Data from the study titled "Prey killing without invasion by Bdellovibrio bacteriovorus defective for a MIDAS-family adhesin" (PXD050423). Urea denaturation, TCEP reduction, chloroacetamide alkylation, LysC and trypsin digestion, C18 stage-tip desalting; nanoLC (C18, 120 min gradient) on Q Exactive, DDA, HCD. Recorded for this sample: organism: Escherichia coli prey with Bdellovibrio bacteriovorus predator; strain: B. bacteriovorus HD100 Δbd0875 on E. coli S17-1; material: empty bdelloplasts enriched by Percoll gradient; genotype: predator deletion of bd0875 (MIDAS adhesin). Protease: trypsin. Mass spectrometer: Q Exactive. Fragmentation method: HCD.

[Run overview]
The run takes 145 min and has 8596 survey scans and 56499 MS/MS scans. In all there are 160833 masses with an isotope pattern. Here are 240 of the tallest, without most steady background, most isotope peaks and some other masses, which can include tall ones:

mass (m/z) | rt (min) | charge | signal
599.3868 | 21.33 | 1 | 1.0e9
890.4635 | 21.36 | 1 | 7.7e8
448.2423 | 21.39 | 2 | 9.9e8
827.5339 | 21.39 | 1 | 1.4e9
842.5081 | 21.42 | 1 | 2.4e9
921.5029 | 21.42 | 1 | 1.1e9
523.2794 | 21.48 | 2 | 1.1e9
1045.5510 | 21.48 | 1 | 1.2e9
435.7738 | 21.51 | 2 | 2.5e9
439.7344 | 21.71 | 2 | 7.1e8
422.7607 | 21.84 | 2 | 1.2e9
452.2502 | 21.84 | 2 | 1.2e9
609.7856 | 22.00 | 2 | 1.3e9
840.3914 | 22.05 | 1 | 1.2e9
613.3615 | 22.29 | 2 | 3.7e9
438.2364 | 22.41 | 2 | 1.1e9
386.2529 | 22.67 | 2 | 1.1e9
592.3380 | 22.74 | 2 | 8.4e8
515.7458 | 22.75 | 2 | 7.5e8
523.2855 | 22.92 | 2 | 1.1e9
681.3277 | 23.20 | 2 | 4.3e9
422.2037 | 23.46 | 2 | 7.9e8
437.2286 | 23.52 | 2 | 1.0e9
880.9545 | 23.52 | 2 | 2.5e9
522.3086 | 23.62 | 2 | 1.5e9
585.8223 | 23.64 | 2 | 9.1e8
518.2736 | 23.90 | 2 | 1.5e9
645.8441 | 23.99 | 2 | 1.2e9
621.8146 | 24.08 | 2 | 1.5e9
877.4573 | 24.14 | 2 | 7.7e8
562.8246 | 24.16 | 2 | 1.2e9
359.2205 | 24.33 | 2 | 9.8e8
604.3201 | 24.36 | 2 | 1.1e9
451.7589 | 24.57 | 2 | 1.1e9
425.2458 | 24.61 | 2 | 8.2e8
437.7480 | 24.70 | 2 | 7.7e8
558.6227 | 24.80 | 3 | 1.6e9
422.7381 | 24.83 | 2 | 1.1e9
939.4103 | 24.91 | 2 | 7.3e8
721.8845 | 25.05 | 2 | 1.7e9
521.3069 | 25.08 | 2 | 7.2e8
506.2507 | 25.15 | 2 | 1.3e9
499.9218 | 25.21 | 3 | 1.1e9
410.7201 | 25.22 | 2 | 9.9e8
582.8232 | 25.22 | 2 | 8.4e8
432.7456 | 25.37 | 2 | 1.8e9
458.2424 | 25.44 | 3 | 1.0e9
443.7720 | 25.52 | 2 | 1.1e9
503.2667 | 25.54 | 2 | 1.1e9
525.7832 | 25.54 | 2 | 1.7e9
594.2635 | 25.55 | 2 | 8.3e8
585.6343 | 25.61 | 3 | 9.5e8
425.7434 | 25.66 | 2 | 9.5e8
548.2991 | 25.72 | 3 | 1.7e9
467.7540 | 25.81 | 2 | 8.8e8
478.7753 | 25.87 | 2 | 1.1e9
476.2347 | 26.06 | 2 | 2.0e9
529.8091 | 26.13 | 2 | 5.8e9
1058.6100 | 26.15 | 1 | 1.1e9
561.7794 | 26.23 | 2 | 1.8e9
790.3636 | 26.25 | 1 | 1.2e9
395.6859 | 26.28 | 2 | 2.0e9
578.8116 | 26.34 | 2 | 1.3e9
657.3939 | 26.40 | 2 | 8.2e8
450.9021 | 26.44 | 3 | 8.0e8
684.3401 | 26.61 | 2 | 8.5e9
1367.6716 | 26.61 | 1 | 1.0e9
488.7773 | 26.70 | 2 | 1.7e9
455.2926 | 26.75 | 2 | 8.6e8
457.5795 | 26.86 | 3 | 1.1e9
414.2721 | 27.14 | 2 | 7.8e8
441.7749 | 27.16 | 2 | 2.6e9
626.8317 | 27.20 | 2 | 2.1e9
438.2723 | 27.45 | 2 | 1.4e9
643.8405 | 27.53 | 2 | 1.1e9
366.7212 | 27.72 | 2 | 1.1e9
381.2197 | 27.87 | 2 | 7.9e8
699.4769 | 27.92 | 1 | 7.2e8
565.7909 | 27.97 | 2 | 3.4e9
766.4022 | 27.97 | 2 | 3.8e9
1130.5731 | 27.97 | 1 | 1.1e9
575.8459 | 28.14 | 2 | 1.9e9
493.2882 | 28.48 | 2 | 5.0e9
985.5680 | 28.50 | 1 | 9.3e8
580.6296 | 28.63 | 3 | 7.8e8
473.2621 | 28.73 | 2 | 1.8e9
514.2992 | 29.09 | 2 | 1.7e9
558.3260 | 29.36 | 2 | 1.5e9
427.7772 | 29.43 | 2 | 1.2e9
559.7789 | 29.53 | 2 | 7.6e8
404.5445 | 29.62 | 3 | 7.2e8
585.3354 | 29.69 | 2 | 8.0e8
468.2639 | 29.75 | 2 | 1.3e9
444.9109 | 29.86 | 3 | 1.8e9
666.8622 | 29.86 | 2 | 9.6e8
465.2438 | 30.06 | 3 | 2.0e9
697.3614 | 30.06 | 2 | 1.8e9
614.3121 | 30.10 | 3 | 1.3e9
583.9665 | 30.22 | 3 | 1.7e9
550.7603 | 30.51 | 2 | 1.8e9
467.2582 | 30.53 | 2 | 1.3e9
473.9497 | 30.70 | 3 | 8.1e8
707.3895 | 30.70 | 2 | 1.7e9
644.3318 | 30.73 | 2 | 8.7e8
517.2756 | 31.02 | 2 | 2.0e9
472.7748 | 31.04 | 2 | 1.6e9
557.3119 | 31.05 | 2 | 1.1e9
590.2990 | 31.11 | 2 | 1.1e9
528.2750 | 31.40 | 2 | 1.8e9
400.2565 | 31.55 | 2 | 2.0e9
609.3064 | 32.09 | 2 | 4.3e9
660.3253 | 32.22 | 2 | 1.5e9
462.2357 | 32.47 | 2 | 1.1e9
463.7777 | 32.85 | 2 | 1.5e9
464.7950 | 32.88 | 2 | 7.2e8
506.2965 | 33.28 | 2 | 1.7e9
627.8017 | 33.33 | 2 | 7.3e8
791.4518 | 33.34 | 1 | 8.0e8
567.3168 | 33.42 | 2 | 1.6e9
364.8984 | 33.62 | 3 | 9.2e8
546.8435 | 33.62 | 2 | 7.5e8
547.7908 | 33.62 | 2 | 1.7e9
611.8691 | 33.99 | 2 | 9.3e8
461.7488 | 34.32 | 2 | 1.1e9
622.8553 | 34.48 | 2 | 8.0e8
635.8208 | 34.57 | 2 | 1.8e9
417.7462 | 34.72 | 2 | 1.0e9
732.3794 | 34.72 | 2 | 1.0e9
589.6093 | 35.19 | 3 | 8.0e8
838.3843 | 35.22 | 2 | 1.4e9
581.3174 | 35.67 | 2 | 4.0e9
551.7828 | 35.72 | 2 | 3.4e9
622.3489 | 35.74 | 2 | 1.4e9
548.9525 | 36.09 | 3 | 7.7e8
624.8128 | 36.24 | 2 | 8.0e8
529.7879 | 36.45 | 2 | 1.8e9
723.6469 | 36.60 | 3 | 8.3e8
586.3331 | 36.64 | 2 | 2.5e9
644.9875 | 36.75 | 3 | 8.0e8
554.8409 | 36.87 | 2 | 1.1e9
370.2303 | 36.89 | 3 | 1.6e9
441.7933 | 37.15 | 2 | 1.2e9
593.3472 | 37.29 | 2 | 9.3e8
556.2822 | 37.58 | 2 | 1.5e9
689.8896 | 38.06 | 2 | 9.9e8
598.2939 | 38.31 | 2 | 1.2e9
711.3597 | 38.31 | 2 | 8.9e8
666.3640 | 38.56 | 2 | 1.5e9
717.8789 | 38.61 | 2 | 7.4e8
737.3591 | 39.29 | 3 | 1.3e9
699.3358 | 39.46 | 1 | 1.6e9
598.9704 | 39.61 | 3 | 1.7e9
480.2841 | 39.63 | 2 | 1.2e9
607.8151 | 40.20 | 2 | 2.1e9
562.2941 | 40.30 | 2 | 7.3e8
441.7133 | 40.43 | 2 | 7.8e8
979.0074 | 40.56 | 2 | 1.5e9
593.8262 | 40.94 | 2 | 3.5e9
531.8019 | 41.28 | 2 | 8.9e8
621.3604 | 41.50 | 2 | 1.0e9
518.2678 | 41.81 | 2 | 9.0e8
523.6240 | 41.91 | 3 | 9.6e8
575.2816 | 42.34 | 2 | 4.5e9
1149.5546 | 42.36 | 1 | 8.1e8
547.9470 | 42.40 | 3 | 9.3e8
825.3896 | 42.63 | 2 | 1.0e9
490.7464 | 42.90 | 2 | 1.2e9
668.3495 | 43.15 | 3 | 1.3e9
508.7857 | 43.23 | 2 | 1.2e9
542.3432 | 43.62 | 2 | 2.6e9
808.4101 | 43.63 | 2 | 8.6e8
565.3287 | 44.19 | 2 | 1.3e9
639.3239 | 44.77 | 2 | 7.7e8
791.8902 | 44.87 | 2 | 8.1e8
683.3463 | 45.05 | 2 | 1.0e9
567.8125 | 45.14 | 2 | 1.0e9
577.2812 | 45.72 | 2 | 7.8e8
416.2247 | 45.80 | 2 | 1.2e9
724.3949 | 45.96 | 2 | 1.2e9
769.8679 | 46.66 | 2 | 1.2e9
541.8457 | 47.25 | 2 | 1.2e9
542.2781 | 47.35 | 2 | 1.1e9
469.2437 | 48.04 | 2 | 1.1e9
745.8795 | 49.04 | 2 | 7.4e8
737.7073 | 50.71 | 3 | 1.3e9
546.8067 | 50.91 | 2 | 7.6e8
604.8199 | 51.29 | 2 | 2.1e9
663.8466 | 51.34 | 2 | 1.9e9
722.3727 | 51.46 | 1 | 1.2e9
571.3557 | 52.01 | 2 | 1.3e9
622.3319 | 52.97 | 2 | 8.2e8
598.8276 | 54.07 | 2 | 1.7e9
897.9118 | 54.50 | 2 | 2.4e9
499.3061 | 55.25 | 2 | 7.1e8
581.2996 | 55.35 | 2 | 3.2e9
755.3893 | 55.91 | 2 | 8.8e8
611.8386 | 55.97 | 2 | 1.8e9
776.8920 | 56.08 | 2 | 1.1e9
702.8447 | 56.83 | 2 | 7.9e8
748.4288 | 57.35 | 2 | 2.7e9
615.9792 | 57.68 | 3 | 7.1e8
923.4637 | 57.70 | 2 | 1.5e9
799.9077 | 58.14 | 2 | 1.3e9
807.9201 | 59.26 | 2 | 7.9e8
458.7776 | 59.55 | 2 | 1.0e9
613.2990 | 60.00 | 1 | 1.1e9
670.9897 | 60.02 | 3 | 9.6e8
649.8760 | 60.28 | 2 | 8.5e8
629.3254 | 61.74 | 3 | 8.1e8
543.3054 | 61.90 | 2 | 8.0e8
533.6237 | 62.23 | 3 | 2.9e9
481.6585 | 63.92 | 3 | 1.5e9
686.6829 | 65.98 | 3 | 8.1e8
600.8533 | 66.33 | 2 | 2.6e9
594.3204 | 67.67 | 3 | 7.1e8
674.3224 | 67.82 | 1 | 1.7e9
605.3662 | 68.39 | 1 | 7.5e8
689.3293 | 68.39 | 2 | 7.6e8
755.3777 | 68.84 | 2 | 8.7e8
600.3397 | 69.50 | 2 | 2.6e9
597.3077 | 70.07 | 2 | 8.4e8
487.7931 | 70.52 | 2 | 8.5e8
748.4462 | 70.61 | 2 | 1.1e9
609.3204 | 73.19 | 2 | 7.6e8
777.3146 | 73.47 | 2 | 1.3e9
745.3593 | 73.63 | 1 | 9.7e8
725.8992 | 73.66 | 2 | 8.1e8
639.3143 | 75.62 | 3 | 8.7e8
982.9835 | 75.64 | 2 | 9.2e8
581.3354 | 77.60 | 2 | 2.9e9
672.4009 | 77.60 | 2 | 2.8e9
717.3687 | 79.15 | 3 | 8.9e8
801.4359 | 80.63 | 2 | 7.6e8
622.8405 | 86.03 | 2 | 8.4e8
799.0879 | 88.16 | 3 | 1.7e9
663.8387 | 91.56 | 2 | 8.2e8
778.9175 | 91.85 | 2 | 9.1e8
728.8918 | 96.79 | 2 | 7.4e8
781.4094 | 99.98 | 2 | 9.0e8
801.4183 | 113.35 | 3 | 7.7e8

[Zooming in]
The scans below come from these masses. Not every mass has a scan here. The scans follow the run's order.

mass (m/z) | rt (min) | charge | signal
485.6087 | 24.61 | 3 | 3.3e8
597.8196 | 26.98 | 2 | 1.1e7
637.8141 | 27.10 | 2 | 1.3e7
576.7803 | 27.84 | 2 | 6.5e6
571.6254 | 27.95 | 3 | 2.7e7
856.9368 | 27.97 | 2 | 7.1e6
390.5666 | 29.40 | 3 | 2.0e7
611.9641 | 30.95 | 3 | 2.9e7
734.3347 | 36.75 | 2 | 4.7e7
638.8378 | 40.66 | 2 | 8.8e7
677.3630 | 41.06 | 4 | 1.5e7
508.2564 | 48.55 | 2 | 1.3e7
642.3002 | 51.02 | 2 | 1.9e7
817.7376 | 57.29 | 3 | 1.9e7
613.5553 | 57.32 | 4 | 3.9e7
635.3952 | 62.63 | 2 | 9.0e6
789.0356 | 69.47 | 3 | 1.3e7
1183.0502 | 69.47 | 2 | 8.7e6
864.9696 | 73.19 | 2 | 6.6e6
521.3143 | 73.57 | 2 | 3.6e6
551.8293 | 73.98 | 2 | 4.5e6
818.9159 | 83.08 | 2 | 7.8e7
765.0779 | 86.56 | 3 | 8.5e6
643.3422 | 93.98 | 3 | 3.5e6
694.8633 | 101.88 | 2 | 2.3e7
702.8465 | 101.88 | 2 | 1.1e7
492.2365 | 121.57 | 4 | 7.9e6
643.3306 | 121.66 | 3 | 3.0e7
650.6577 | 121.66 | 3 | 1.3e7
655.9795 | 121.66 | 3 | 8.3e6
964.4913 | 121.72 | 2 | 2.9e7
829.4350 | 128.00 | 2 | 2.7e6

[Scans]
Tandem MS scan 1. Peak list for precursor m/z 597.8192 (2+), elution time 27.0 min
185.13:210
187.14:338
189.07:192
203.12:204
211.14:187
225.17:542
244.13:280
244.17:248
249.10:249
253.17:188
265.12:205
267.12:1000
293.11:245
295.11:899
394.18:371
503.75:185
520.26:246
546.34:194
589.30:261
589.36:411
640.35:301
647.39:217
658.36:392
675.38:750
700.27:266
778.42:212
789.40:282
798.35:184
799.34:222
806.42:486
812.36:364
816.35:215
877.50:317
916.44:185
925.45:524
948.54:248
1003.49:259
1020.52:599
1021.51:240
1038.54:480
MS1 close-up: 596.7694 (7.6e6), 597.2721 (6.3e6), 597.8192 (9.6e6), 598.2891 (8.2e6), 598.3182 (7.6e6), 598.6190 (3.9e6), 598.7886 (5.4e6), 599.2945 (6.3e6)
Peptide call: RLLYEMVDR
Confidence: 0.99
Annotation: 253.17 = b2-NH3 | 520.26 = y4 | 546.34 = b4 | 589.30 = parent-NH3(2+) | 647.39 = a5 | 658.36 = b5-NH3 | 675.38 = b5 | 778.42 = a6 | 789.40 = b6-NH3 | 806.42 = b6 | 812.36 = y6 | 925.45 = y7 | 1003.49 = b8-NH3 | 1020.52 = b8 | 1021.51 = y8-NH3 | 1038.54 = y8

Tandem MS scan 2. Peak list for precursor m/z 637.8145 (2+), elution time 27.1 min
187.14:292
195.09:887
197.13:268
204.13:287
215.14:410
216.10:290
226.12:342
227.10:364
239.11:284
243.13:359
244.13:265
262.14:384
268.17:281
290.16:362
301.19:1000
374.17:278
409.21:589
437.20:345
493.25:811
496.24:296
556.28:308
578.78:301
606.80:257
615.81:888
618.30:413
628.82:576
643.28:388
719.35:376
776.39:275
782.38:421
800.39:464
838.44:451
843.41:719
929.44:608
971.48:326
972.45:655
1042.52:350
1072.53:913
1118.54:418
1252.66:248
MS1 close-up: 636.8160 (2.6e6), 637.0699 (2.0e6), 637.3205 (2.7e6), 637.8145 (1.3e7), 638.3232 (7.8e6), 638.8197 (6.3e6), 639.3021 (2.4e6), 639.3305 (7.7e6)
Peptide call: HGINAPEFFDK
Confidence: 0.99
Annotation: 195.09 = b2 | 244.13 = y2-H2O | 262.14 = y2 | 290.16 = b3-H2O | 374.17 = int. PEF | 409.21 = y3 | 493.25 = b5 | 556.28 = y4 | 719.35 = b7 | 782.38 = y6

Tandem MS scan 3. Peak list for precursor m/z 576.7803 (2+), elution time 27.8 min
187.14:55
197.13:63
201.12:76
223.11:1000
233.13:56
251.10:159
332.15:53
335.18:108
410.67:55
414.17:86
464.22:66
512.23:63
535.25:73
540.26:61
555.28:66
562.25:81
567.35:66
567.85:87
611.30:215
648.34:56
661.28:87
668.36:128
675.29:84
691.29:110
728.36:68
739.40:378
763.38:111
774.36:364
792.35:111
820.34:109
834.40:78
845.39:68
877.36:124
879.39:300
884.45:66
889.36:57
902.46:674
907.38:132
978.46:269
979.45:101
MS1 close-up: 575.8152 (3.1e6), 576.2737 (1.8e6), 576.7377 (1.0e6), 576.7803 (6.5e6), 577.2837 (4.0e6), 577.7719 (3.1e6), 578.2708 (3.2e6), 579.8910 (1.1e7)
Peptide call: SYYALAESVK with a sodium ion in place of a proton (+21.982 Da); the site is not settled
Confidence: 0.90
Annotation: 223.11 = a2 | 251.10 = b2 | 414.17 = b3 | 555.28 = y5 | 668.36 = y6 | 739.40 = y7 | 792.35 = a7 | 820.34 = b7 | 879.39 = a8 | 884.45 = y8-H2O | 902.46 = y8 | 907.38 = b8

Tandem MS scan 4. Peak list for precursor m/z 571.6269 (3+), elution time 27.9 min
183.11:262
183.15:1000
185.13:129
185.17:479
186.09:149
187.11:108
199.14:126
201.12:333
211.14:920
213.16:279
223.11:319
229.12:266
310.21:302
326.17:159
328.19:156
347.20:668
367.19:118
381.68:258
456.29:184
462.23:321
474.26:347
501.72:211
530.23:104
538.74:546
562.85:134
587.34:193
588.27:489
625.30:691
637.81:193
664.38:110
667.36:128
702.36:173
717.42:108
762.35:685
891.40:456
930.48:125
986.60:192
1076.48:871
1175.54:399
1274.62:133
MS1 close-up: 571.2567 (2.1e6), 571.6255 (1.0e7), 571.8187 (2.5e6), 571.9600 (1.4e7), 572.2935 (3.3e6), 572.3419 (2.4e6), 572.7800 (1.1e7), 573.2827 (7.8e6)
Peptide call: LDPLVVGQEHYDTAR
Confidence: 0.99
Annotation: 183.15 = int. PL-CO | 185.17 = int. LV-CO | 186.09 = int. GQ | 199.14 = int. VV | 201.12 = a2 | 211.14 = int. PL | 213.16 = int. LV | 223.11 = y4-NH3(2+) | 229.12 = b2 | 310.21 = int. PLV | 326.17 = b3 | 347.20 = y3 | 381.68 = y6(2+) | 462.23 = y4 | 501.72 = y8-NH3(2+) | 530.23 = y9-NH3(2+) | 538.74 = y9(2+) | 588.27 = y10(2+) | 625.30 = y5 | 637.81 = y11(2+) | 762.35 = y6 | 891.40 = y7 | 1076.48 = y9 | 1175.54 = y10 | 1274.62 = y11

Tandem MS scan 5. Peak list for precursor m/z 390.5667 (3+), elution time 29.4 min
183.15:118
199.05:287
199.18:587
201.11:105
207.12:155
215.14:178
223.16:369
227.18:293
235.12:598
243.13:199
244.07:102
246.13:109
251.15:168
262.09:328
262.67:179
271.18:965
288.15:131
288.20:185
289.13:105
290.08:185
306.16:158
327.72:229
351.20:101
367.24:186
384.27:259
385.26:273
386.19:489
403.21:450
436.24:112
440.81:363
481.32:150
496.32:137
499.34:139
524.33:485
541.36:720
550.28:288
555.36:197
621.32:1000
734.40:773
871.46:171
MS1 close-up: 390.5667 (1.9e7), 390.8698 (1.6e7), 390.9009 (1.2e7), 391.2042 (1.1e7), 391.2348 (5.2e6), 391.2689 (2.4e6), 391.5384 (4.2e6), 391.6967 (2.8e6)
Peptide call: C(cam)ELLIPIRR
Confidence: 0.99
Annotation: 262.09 = a2 | 262.67 = y4-NH3(2+) | 271.18 = y4(2+) | 290.08 = b2 | 327.72 = y5(2+) | 367.24 = int. PIR | 384.27 = y6(2+) | 440.81 = y7(2+) | 496.32 = y8-H2O(2+) | 524.33 = y4-NH3 | 541.36 = y4
Apparently also in the isolation window: MAPHIAFPMR [z=3] - 306.16 = y2 | 403.21 = y3 | 550.28 = b5 | 621.32 = b6 | 734.40 = y6 | 871.46 = y7

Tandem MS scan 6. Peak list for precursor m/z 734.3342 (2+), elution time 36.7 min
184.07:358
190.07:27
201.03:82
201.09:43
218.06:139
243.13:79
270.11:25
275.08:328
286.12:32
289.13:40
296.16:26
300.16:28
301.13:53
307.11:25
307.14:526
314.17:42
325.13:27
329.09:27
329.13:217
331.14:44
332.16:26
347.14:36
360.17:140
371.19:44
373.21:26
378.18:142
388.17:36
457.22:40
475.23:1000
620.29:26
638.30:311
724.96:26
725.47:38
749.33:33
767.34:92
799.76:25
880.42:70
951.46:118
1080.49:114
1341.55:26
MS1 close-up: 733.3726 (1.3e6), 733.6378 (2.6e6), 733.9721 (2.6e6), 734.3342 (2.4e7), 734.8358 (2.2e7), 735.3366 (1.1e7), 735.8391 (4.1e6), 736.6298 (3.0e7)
Peptide call: GC(cam)GLEALEYPAC(cam)K
Confidence: 0.99
Annotation: 190.07 = a2 | 201.09 = int. EA | 218.06 = b2 | 243.13 = int. LE | 275.08 = b3 | 289.13 = y2-H2O | 296.16 = int. LEA-H2O | 300.16 = int. GLE | 307.14 = y2 | 314.17 = int. LEA | 329.13 = int. PAC(cam) | 331.14 = int. C(cam)GL | 332.16 = int. YPA | 360.17 = y3-H2O | 371.19 = int. GLEA | 378.18 = y3 | 388.17 = b4 | 457.22 = y4-H2O | 475.23 = y4 | 638.30 = y5 | 749.33 = y6-H2O | 767.34 = y6 | 880.42 = y7 | 951.46 = y8 | 1080.49 = y9

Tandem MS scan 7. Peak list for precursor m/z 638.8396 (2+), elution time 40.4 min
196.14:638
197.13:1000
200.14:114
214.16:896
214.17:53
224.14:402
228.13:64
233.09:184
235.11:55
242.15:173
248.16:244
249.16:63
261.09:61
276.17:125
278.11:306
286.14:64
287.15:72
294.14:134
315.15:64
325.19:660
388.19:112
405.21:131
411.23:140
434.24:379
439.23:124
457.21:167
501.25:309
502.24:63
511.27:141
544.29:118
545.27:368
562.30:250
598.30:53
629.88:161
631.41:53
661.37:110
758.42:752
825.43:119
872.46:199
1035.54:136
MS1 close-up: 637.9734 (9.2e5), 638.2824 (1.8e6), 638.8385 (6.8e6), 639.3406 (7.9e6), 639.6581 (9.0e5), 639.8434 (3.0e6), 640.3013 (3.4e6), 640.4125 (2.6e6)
Peptide call: QLYNPVQWTK
Confidence: 0.99
Annotation: 197.13 = int. PV | 200.14 = int. VQ-CO | 214.16 = a2 | 224.14 = b2-H2O | 228.13 = int. VQ | 242.15 = b2 | 248.16 = y2 | 278.11 = int. YN | 287.15 = int. QW-CO | 315.15 = int. QW | 325.19 = int. PVQ | 388.19 = b3-NH3 | 405.21 = b3 | 434.24 = y3 | 439.23 = int. NPVQ | 501.25 = b4-H2O | 511.27 = int. PVQW | 544.29 = y4-H2O | 545.27 = y4-NH3 | 562.30 = y4 | 598.30 = b5-H2O | 661.37 = y5 | 758.42 = y6 | 825.43 = b7-H2O | 872.46 = y7 | 1035.54 = y8

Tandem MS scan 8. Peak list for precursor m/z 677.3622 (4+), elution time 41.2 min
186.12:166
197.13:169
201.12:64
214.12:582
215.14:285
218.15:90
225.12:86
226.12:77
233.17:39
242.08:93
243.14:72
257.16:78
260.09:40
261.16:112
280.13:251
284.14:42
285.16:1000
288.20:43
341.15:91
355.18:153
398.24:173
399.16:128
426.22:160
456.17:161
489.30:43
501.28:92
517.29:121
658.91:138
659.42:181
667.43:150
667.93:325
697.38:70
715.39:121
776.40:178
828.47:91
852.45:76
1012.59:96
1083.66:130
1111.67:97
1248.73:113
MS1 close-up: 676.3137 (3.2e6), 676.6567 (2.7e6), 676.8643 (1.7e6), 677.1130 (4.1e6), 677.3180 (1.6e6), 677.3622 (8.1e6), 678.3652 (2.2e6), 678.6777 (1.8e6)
Peptide call: RGFGVPTLIAVHPENDPKGEGMAIAK picked at isotope +2
Confidence: 0.90
Annotation: 201.12 = y2-NH3 | 218.15 = y2 | 489.30 = a5 | 501.28 = y10(2+) | 517.29 = b5 | 697.38 = b7-H2O | 715.39 = b7 | 776.40 = y8 | 828.47 = b8 | 852.45 = b16(2+) | 1012.59 = b10 | 1111.67 = b11 | 1248.73 = b12

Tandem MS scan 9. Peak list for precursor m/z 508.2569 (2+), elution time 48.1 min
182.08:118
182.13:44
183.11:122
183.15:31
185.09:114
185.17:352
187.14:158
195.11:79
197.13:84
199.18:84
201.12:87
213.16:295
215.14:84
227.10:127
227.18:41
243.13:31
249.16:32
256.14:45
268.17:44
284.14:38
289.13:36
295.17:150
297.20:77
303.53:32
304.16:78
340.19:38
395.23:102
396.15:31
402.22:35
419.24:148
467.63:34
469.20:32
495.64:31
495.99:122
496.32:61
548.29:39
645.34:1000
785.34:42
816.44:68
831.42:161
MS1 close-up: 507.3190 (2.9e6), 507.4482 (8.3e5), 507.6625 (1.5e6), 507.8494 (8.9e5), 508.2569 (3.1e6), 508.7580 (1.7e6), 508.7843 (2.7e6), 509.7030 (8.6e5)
Peptide call: SPWPELMR
Confidence: 0.99
Annotation: 185.09 = b2 | 289.13 = y2-NH3 | 340.19 = int. PEL | 402.22 = y3-NH3 | 419.24 = y3 | 548.29 = y4 | 645.34 = y5 | 831.42 = y6

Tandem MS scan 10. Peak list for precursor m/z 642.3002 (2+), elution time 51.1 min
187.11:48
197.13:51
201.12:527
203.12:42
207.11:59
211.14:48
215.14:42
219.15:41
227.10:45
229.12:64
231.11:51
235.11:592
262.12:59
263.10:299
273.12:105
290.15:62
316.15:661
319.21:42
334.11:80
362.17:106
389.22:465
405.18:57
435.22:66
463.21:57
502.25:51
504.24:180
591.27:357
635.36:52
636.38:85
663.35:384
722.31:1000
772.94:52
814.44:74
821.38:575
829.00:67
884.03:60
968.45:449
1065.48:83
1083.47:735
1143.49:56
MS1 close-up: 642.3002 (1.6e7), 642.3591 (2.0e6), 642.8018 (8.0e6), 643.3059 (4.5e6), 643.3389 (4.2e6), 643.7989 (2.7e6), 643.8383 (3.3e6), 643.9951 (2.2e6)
Peptide call: SIDFVMSDVDR
Confidence: 0.99
Annotation: 201.12 = b2 | 203.12 = int. VM-CO | 229.12 = int. ID | 231.11 = int. VM | 235.11 = int. DF-CO | 263.10 = int. DF | 273.12 = y2-NH3 | 290.15 = y2 | 316.15 = b3 | 334.11 = int. MSD | 362.17 = int. DFV | 389.22 = y3 | 504.24 = y4 | 591.27 = y5 | 722.31 = y6 | 821.38 = y7 | 968.45 = y8 | 1083.47 = y9

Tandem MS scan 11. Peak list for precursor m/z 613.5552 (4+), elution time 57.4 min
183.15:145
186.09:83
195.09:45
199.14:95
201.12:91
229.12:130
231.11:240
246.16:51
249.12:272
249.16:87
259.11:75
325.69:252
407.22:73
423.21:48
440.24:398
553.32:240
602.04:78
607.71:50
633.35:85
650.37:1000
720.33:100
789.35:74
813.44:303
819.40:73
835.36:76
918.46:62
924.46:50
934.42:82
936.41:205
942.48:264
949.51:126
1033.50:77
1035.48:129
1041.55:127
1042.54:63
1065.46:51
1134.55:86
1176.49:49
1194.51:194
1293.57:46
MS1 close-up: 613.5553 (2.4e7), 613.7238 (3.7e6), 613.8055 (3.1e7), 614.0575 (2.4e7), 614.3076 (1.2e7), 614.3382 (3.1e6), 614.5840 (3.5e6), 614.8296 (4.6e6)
Peptide call: EFTDGTRFEEVVVEYPIGHAR
Confidence: 0.90
Annotation: 195.09 = int. GH | 199.14 = int. VV | 201.12 = int. EV-CO | 229.12 = int. EV | 246.16 = y2 | 249.12 = a2 | 259.11 = b2-H2O | 325.69 = y6(2+) | 407.22 = y7(2+) | 423.21 = y4-NH3 | 440.24 = y4 | 553.32 = y5 | 633.35 = y6-NH3 | 650.37 = y6 | 789.35 = b7-H2O | 813.44 = y7 | 924.46 = y8-H2O | 942.48 = y8 | 1041.55 = y9 | 1065.46 = b9-H2O | 1194.51 = b10-H2O | 1293.57 = b11-H2O

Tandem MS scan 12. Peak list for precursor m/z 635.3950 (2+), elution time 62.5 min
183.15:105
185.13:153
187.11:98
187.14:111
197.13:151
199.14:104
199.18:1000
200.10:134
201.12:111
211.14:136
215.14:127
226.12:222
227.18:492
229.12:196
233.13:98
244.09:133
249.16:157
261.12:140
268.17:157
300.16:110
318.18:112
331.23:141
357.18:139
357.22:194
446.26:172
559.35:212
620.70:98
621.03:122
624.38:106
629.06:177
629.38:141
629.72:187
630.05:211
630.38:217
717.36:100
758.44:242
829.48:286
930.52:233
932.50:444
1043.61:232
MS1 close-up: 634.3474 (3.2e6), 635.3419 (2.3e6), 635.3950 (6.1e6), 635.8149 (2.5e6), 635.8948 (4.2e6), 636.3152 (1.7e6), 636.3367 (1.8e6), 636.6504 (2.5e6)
Peptide call: LILTAAQLDALK
Confidence: 0.99
Annotation: 199.18 = a2 | 227.18 = b2 | 300.16 = int. LDA | 331.23 = y3 | 357.18 = int. QLD | 357.22 = int. LTAA | 446.26 = y4 | 559.35 = y5 | 758.44 = y7 | 829.48 = y8 | 930.52 = y9 | 1043.61 = y10

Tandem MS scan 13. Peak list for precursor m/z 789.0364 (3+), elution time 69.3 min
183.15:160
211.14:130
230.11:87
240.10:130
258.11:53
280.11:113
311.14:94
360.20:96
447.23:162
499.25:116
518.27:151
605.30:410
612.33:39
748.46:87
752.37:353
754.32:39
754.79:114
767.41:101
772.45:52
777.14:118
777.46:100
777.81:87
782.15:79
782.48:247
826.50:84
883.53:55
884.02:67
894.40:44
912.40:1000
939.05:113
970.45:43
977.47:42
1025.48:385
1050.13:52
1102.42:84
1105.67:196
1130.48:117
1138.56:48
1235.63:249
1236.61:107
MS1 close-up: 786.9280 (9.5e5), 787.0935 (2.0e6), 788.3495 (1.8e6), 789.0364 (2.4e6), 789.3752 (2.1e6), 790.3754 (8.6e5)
Peptide call: AVEQALEDNC(cam)PLIC(cam)FSASGGAR
Confidence: 0.99
Annotation: 183.15 = int. PL-CO | 211.14 = int. PL | 230.11 = int. EQ-CO | 240.10 = int. EQ-H2O | 258.11 = int. EQ | 360.20 = y4 | 447.23 = y5 | 499.25 = b5 | 518.27 = y6 | 605.30 = y7 | 612.33 = b6 | 752.37 = y8 | 912.40 = y9 | 970.45 = b9 | 1025.48 = y10 | 1130.48 = b10 | 1138.56 = y11 | 1235.63 = y12

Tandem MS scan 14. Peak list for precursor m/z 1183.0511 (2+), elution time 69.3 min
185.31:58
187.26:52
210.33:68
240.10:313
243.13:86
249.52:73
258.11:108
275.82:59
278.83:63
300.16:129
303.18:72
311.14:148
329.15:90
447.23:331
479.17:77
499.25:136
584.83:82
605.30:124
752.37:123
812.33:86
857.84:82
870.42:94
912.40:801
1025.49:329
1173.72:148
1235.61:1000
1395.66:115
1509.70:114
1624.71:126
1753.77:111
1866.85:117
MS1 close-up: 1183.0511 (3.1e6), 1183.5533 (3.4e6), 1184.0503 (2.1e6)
The same neutral mass as scan 13, at another charge and at about the same time. Shared peaks include scan 13's b5, y5, y7, y8, y9, y10 and y12.
Peptide call: AVEQALEDNC(cam)PLIC(cam)FSASGGAR
Confidence: 0.99
Annotation: 240.10 = int. EQ-H2O | 243.13 = int. LE | 258.11 = int. EQ | 300.16 = b3 | 303.18 = y3 | 311.14 = int. EQA-H2O | 329.15 = int. EQA | 447.23 = y5 | 499.25 = b5 | 605.30 = y7 | 752.37 = y8 | 912.40 = y9 | 1025.49 = y10 | 1235.61 = y12 | 1395.66 = y13 | 1509.70 = y14 | 1624.71 = y15 | 1753.77 = y16 | 1866.85 = y17

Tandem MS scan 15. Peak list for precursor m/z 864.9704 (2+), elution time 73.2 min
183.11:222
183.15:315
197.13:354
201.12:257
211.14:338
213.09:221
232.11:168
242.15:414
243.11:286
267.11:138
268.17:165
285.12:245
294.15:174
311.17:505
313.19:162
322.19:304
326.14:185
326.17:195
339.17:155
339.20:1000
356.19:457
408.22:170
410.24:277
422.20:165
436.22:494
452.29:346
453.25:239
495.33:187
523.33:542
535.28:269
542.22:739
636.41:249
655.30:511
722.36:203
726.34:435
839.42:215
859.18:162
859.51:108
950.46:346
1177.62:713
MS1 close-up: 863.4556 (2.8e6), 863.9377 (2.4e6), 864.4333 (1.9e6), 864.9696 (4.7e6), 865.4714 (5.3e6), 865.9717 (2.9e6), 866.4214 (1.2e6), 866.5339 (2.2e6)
Peptide call: LGANPVPLQLAIGAEEH
Confidence: 0.99
Annotation: 183.15 = int. PL-CO | 197.13 = int. PV | 211.14 = int. PL | 242.15 = b3 | 243.11 = int. GAN | 267.11 = y2-H2O | 285.12 = y2 | 311.17 = int. NPV | 313.19 = int. QLA | 339.17 = b4-NH3 | 339.20 = int. PLQ | 356.19 = b4 | 408.22 = int. NPVP | 436.22 = b5-NH3 | 452.29 = int. PLQL | 453.25 = b5 | 523.33 = int. PLQLA | 535.28 = b6-NH3 | 542.22 = y5 | 636.41 = int. PLQLAI | 655.30 = y6 | 726.34 = y7 | 839.42 = y8 | 950.46 = y9-NH3 | 1177.62 = y11

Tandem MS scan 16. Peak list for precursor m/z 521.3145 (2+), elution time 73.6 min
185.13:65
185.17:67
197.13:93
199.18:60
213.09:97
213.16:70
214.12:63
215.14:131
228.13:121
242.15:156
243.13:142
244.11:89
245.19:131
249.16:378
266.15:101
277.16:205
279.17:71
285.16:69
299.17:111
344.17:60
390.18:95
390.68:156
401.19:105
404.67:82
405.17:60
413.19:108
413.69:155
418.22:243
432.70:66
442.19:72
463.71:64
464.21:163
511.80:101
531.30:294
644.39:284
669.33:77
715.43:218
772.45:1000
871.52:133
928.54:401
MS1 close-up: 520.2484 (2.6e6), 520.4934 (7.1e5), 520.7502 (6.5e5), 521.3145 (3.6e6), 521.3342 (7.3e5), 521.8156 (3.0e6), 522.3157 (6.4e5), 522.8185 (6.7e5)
Peptide call: LGVGALIGWR
Confidence: 0.99
Annotation: 185.13 = int. AL | 214.12 = int. GVG | 228.13 = int. VGA | 242.15 = int. GAL | 244.11 = int. GW | 285.16 = int. GVGA | 344.17 = y2-NH3 | 401.19 = y3-NH3 | 418.22 = y3 | 531.30 = y4 | 644.39 = y5 | 715.43 = y6 | 772.45 = y7 | 871.52 = y8 | 928.54 = y9

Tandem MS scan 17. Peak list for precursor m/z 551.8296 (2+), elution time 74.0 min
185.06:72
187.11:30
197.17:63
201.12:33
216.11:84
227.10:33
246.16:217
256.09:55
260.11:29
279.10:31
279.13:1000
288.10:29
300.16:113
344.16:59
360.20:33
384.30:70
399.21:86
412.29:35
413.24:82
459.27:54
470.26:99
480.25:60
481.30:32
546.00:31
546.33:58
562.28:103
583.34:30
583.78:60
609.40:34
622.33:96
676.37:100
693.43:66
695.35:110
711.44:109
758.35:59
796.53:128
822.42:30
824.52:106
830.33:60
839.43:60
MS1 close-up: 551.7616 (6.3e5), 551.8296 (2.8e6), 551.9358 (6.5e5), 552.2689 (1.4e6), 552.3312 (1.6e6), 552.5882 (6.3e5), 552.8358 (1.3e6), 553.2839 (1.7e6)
Peptide call: KIGLELGLPY
Confidence: 0.55
Annotation: 279.13 = y2 | 300.16 = int. GLE | 384.30 = a4 | 412.29 = b4 | 413.24 = int. IGLE | 693.43 = b7-H2O | 711.44 = b7 | 796.53 = a8 | 824.52 = b8

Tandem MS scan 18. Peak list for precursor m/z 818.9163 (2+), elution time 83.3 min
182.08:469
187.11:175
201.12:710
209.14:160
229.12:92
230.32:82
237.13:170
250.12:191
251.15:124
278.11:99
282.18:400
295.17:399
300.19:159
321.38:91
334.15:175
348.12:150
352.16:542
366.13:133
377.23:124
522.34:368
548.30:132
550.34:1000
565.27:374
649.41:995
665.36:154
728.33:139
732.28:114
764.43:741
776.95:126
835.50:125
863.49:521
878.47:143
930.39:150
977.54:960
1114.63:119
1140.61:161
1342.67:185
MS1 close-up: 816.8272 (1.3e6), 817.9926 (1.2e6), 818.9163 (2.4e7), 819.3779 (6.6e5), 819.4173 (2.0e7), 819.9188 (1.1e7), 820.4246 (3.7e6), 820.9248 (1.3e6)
Peptide call: VSLIHVDVNYSDLY
Confidence: 0.99
Annotation: 182.08 = y1 | 187.11 = b2 | 201.12 = int. SL | 209.14 = int. HV-CO | 229.12 = int. DL | 237.13 = int. HV | 250.12 = int. NY-CO | 251.15 = int. IH | 278.11 = int. NY | 282.18 = b3-H2O | 295.17 = y2 | 300.19 = b3 | 348.12 = int. YSD-H2O | 352.16 = int. HVD | 366.13 = int. YSD | 522.34 = a5 | 550.34 = b5 | 649.41 = b6 | 764.43 = b7 | 835.50 = a8 | 863.49 = b8 | 977.54 = b9 | 1140.61 = b10 | 1342.67 = b12

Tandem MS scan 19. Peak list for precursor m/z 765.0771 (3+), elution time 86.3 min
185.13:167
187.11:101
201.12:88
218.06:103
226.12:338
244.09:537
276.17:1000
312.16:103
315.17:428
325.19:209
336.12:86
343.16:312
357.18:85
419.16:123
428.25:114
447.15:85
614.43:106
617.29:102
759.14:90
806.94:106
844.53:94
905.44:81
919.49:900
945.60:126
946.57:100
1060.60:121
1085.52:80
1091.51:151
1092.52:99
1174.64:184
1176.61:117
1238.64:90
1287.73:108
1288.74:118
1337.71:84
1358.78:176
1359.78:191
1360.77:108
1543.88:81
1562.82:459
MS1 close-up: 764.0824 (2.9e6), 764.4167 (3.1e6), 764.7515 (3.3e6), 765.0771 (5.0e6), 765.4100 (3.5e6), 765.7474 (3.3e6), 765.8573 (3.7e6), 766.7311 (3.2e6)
Peptide call: AGDVIPQVVNVVLSERPEDTR
Confidence: 0.90
Annotation: 201.12 = int. LS | 226.12 = int. PQ | 244.09 = b3 | 276.17 = y2 | 315.17 = a4 | 325.19 = int. PQV | 343.16 = b4 | 617.29 = y5 | 806.94 = y14(2+) | 919.49 = y16(2+) | 1085.52 = y9-NH3 | 1174.64 = b12-NH3 | 1287.73 = b13-NH3 | 1288.74 = b13-NH3 iso1

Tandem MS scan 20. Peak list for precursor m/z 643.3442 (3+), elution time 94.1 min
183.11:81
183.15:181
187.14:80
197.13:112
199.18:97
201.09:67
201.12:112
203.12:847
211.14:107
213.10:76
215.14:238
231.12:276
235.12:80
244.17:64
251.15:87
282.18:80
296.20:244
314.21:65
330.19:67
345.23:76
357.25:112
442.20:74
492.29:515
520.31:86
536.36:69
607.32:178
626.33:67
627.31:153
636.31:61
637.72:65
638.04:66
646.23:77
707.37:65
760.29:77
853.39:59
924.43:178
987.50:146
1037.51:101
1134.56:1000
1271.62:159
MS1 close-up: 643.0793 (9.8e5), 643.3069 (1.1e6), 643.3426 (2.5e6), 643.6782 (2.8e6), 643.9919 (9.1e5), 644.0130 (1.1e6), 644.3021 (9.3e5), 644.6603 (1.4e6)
Peptide call: MVVTLIHPIAMDDGLRF
Confidence: 0.99
Annotation: 183.11 = int. VT-H2O | 183.15 = int. PI-CO | 187.14 = int. TL-CO | 197.13 = int. TL-H2O | 201.12 = int. VT | 203.12 = a2 | 211.14 = int. PI | 215.14 = int. TL | 231.12 = b2 | 235.12 = int. HP | 251.15 = int. IH | 282.18 = int. PIA | 296.20 = int. VTL-H2O | 314.21 = int. VTL | 492.29 = y4 | 607.32 = y5 | 627.31 = y11-H2O(2+) | 636.31 = y11(2+) | 853.39 = y7 | 924.43 = y8 | 1037.51 = y9 | 1134.56 = y10 | 1271.62 = y11

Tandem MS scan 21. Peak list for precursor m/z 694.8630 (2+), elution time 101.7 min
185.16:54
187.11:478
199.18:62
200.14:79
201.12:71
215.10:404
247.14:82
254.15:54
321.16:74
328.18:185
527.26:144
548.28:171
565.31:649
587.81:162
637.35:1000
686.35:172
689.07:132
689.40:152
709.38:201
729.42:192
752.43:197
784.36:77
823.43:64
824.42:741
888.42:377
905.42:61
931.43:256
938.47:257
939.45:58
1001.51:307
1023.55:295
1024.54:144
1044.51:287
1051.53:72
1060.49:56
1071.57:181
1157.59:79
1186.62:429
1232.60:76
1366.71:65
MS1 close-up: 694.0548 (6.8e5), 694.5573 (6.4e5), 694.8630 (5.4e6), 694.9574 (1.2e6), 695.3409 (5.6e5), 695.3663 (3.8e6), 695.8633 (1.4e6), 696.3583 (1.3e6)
Peptide call: DVLLFVDNIYR plus a sodium ion in place of a proton (+21.982 Da), site not determined
Confidence: 0.90
Annotation: 187.11 = a2 | 215.10 = b2 | 247.14 = int. FV | 321.16 = y2-NH3 | 328.18 = b3 | 548.28 = y4-NH3 | 565.31 = y4 | 587.81 = y9(2+) | 637.35 = y10(2+) | 686.35 = parent-NH3(2+) | 784.36 = y6-NH3 | 824.42 = b7 | 931.43 = y7-NH3 | 1044.51 = y8-NH3 | 1157.59 = y9-NH3

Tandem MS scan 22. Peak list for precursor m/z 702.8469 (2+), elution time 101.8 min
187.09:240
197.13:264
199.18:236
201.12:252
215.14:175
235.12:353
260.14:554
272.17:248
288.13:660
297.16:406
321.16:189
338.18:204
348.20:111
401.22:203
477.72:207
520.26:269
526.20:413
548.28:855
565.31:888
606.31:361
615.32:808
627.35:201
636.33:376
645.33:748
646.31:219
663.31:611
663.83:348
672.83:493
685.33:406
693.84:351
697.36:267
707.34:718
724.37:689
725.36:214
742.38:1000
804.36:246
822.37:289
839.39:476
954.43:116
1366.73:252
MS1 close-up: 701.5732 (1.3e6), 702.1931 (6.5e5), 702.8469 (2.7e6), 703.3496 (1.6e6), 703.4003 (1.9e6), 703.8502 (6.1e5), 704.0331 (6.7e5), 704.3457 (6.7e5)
Peptide call: unknown

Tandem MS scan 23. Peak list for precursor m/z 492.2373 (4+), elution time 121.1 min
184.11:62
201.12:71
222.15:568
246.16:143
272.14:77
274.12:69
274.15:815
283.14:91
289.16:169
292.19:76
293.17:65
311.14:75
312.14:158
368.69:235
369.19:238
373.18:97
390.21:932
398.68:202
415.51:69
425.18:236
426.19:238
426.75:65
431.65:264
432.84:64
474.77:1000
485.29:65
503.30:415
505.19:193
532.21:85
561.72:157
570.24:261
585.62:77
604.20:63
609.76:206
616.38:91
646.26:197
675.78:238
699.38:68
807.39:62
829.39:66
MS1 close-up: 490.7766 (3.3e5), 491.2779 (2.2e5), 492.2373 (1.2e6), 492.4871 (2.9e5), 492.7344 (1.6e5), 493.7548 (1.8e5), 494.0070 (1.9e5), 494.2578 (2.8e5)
Peptide call: NPPAGEEEFLLDLLTNR + a calcium ion in place of two protons (+37.947 Da) (site open)
Confidence: 0.40
Annotation: 184.11 = a2 | 272.14 = y2-NH3 | 289.16 = y2 | 373.18 = y3-NH3 | 390.21 = y3 | 485.29 = y4-H2O | 503.30 = y4 | 604.20 = b6 | 616.38 = y5 | 829.39 = y14(2+)

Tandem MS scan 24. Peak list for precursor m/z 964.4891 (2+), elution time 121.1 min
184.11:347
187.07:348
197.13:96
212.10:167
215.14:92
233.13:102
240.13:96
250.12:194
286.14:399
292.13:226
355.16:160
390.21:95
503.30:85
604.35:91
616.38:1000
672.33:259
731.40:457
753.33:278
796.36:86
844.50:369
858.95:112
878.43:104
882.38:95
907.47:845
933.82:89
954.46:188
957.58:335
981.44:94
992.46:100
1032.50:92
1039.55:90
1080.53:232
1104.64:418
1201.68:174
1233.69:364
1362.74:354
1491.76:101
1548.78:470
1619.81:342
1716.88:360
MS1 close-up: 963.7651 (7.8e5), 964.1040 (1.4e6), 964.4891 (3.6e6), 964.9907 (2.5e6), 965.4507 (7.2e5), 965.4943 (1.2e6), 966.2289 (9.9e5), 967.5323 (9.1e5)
Peptide call: NPPAGEEEFLLDLLTNR
Confidence: 0.99
Annotation: 184.11 = a2 | 187.07 = int. GE | 197.13 = int. LT-H2O | 212.10 = b2 | 215.14 = int. LT | 292.13 = b3-NH3 | 355.16 = int. PAGE | 390.21 = y3 | 503.30 = y4 | 616.38 = y5 | 731.40 = y6 | 844.50 = y7 | 858.95 = y15(2+) | 907.47 = y16(2+) | 957.58 = y8 | 1104.64 = y9 | 1233.69 = y10 | 1362.74 = y11 | 1491.76 = y12 | 1548.78 = y13 | 1619.81 = y14 | 1716.88 = y15

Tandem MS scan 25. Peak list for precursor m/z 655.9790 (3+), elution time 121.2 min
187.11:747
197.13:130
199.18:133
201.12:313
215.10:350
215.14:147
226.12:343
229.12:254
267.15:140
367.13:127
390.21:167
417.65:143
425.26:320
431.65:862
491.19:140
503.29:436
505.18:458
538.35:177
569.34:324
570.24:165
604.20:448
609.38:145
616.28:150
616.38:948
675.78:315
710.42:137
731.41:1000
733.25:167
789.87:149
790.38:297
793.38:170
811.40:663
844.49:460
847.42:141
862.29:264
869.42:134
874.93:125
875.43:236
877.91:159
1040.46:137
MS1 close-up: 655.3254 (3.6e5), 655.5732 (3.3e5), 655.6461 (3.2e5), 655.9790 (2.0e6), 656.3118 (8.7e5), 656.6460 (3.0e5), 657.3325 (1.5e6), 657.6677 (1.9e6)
Against scan 24, the neutral mass is about 37.95 Da heavier. Recurring here: that scan's y3, y4, y5, y6 and y7. Shifted by that mass, divided by the ion's charge: scan 24's y15(2+) to 877.91.
Peptide call: NPPAGEEEFLLDLLTNR, carrying a calcium ion in place of two protons (+37.947 Da) at an undetermined site
Confidence: 0.90
Annotation: 226.12 = int. PAG | 390.21 = y3 | 503.29 = y4 | 604.20 = b6 | 616.38 = y5 | 731.41 = y6 | 733.25 = b7 | 844.49 = y7 | 862.29 = b8 | 877.91 = y15(2+)

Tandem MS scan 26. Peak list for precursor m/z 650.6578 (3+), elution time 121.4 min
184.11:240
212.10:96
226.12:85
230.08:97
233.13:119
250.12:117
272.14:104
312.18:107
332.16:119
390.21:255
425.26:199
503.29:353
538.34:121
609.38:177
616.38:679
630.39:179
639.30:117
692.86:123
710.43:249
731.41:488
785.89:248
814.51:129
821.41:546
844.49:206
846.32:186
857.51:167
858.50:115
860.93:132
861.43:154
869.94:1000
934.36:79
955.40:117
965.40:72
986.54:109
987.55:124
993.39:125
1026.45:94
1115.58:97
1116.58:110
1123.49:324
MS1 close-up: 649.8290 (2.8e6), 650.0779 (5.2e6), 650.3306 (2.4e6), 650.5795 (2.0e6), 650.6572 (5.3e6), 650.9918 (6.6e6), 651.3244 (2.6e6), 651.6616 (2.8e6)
Compared with scan 24, the neutral mass is about 21.99 Da heavier. Recurring here: that scan's b2, y3, y4, y5, y6 and y7. Shifted by that mass, divided by the ion's charge: scan 24's y15(2+) to 869.94.
Peptide call: NPPAGEEEFLLDLLTNR + a sodium ion in place of a proton (+21.982 Da) (site open)
Confidence: 0.90
Annotation: 184.11 = a2 | 212.10 = b2 | 226.12 = int. PAG | 272.14 = y2-NH3 | 390.21 = y3 | 503.29 = y4 | 616.38 = y5 | 692.86 = y11(2+) | 731.41 = y6 | 785.89 = y13(2+) | 821.41 = y14(2+) | 844.49 = y7 | 846.32 = b8 | 860.93 = y15-H2O(2+) | 861.43 = y15-H2O(2+) iso1 | 869.94 = y15(2+) | 965.40 = a9 | 993.39 = b9

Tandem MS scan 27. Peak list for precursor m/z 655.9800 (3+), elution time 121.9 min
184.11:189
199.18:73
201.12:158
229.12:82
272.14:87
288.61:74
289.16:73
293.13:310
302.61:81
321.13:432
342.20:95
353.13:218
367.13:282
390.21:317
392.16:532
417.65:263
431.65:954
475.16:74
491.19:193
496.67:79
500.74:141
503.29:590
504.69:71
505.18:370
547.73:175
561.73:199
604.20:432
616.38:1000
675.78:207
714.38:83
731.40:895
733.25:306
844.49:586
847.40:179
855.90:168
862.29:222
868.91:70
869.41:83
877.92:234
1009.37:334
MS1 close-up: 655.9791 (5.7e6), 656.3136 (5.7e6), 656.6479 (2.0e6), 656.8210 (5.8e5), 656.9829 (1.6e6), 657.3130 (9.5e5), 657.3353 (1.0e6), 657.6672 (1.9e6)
Same precursor as scan 25. Shared peaks include scan 25's b7, b8, y3, y4, y5, y6, y7 and y15(2+).
Peptide call: NPPAGEEEFLLDLLTNR, carrying a calcium ion in place of two protons (+37.947 Da) at an undetermined site
Confidence: 0.85
Annotation: 184.11 = a2 | 201.12 = int. LD-CO | 229.12 = int. LD | 272.14 = y2-NH3 | 289.16 = y2 | 342.20 = int. LLD | 390.21 = y3 | 503.29 = y4 | 604.20 = b6 | 616.38 = y5 | 714.38 = y6-NH3 | 731.40 = y6 | 733.25 = b7 | 844.49 = y7 | 862.29 = b8 | 868.91 = y15-H2O(2+) | 869.41 = y15-NH3(2+) | 877.92 = y15(2+)

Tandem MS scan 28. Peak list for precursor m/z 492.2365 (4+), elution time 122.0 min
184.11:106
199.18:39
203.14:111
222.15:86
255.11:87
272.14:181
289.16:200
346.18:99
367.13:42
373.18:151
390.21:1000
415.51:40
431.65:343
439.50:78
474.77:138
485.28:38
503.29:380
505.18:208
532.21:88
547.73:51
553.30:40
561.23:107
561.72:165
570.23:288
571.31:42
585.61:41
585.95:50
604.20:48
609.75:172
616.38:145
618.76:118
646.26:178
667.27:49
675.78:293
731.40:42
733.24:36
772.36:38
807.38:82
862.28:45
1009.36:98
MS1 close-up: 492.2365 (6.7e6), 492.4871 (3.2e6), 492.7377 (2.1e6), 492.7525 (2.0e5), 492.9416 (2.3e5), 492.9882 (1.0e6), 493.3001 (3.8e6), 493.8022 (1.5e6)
Same neutral mass as scan 27, in a different charge state and at about the same time. Shared peaks include that scan's b6, b7, b8, y2, y3, y4, y5 and y6.
Peptide call: NPPAGEEEFLLDLLTNR, carrying a calcium ion in place of two protons (+37.947 Da) at an undetermined site
Confidence: 0.90
Annotation: 184.11 = a2 | 272.14 = y2-NH3 | 289.16 = y2 | 373.18 = y3-NH3 | 390.21 = y3 | 485.28 = y4-H2O | 503.29 = y4 | 604.20 = b6 | 616.38 = y5 | 731.40 = y6 | 733.24 = b7 | 862.28 = b8 | 1009.36 = b9

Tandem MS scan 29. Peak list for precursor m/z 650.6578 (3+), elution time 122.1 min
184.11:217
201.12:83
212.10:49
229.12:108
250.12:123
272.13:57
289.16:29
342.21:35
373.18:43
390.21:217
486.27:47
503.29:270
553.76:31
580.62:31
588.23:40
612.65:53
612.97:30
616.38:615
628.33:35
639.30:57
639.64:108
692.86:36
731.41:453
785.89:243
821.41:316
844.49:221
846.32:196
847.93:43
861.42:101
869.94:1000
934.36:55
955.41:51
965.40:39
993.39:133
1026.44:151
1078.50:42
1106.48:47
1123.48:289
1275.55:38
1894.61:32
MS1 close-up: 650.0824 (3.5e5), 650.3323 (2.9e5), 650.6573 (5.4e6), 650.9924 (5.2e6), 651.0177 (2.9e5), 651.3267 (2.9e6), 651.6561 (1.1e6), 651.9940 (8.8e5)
The same precursor as scan 26. A modification may sit on another residue here, which would move the fragments between the two sites. Recurring here: that scan's y4, y5, y6, y7, y11(2+), y13(2+), y14(2+) and y15(2+).
Peptide call: NPPAGEEEFLLDLLTNR + a sodium ion in place of a proton (+21.982 Da) (site open)
Confidence: 0.90
Annotation: 184.11 = a2 | 201.12 = int. LD-CO | 212.10 = b2 | 229.12 = int. LD | 272.13 = y2-NH3 | 289.16 = y2 | 373.18 = y3-NH3 | 390.21 = y3 | 486.27 = y4-NH3 | 503.29 = y4 | 612.65 = y16(3+) | 616.38 = y5 | 692.86 = y11(2+) | 731.41 = y6 | 785.89 = y13(2+) | 821.41 = y14(2+) | 844.49 = y7 | 846.32 = b8 | 861.42 = y15-NH3(2+) | 869.94 = y15(2+) | 965.40 = a9 | 993.39 = b9 | 1106.48 = b10

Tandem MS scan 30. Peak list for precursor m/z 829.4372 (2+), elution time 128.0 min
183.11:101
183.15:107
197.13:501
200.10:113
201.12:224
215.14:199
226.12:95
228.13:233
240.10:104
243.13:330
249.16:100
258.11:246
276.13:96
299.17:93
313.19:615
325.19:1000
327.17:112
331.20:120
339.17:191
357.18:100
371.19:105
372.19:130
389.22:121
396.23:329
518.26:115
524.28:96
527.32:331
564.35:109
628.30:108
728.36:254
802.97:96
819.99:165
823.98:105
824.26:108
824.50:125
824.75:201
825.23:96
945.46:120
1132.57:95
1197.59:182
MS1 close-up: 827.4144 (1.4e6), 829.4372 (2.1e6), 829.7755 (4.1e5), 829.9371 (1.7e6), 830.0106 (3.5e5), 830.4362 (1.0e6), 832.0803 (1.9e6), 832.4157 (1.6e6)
Peptide call: QFLEQVAEWPVQAL
Confidence: 0.85
Annotation: 276.13 = b2 | 313.19 = y3-H2O | 331.20 = y3 | 372.19 = b3-NH3 | 389.22 = b3 | 518.26 = b4 | 527.32 = y5 | 628.30 = b5-H2O | 728.36 = b6-NH3 | 945.46 = b8

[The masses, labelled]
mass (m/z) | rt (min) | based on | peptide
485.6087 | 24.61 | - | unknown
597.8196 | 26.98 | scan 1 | RLLYEMVDR
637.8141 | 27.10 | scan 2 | HGINAPEFFDK
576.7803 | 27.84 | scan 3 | SYYALAESVK, carrying a sodium ion in place of a proton (+21.982 Da) at an undetermined site
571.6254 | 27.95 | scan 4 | LDPLVVGQEHYDTAR
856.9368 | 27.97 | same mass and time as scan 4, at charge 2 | LDPLVVGQEHYDTAR
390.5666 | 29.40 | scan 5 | C(cam)ELLIPIRR
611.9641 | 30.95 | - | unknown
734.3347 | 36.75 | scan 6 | GC(cam)GLEALEYPAC(cam)K
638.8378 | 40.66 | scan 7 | QLYNPVQWTK
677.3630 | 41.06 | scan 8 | RGFGVPTLIAVHPENDPKGEGMAIAK picked at isotope +2
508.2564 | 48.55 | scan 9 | SPWPELMR
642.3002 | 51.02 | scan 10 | SIDFVMSDVDR
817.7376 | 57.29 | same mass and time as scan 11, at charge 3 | EFTDGTRFEEVVVEYPIGHAR
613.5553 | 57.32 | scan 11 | EFTDGTRFEEVVVEYPIGHAR
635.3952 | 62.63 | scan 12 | LILTAAQLDALK
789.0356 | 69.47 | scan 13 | AVEQALEDNC(cam)PLIC(cam)FSASGGAR
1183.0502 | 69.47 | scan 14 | AVEQALEDNC(cam)PLIC(cam)FSASGGAR
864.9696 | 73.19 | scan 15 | LGANPVPLQLAIGAEEH
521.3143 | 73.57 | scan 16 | LGVGALIGWR
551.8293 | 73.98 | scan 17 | KIGLELGLPY (uncertain)
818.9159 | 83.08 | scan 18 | VSLIHVDVNYSDLY
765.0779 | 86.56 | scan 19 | AGDVIPQVVNVVLSERPEDTR
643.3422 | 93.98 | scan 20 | MVVTLIHPIAMDDGLRF
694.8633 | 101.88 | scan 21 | DVLLFVDNIYR with a sodium ion in place of a proton (+21.982 Da) (unlocalised)
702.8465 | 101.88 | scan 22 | unknown
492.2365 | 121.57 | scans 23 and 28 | NPPAGEEEFLLDLLTNR, carrying a calcium ion in place of two protons (+37.947 Da) at an undetermined site
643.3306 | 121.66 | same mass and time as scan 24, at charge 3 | NPPAGEEEFLLDLLTNR
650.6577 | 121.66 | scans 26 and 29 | NPPAGEEEFLLDLLTNR with a sodium ion in place of a proton (+21.982 Da) (unlocalised)
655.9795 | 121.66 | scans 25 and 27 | NPPAGEEEFLLDLLTNR + a calcium ion in place of two protons (+37.947 Da) (site open)
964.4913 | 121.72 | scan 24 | NPPAGEEEFLLDLLTNR
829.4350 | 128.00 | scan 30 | QFLEQVAEWPVQAL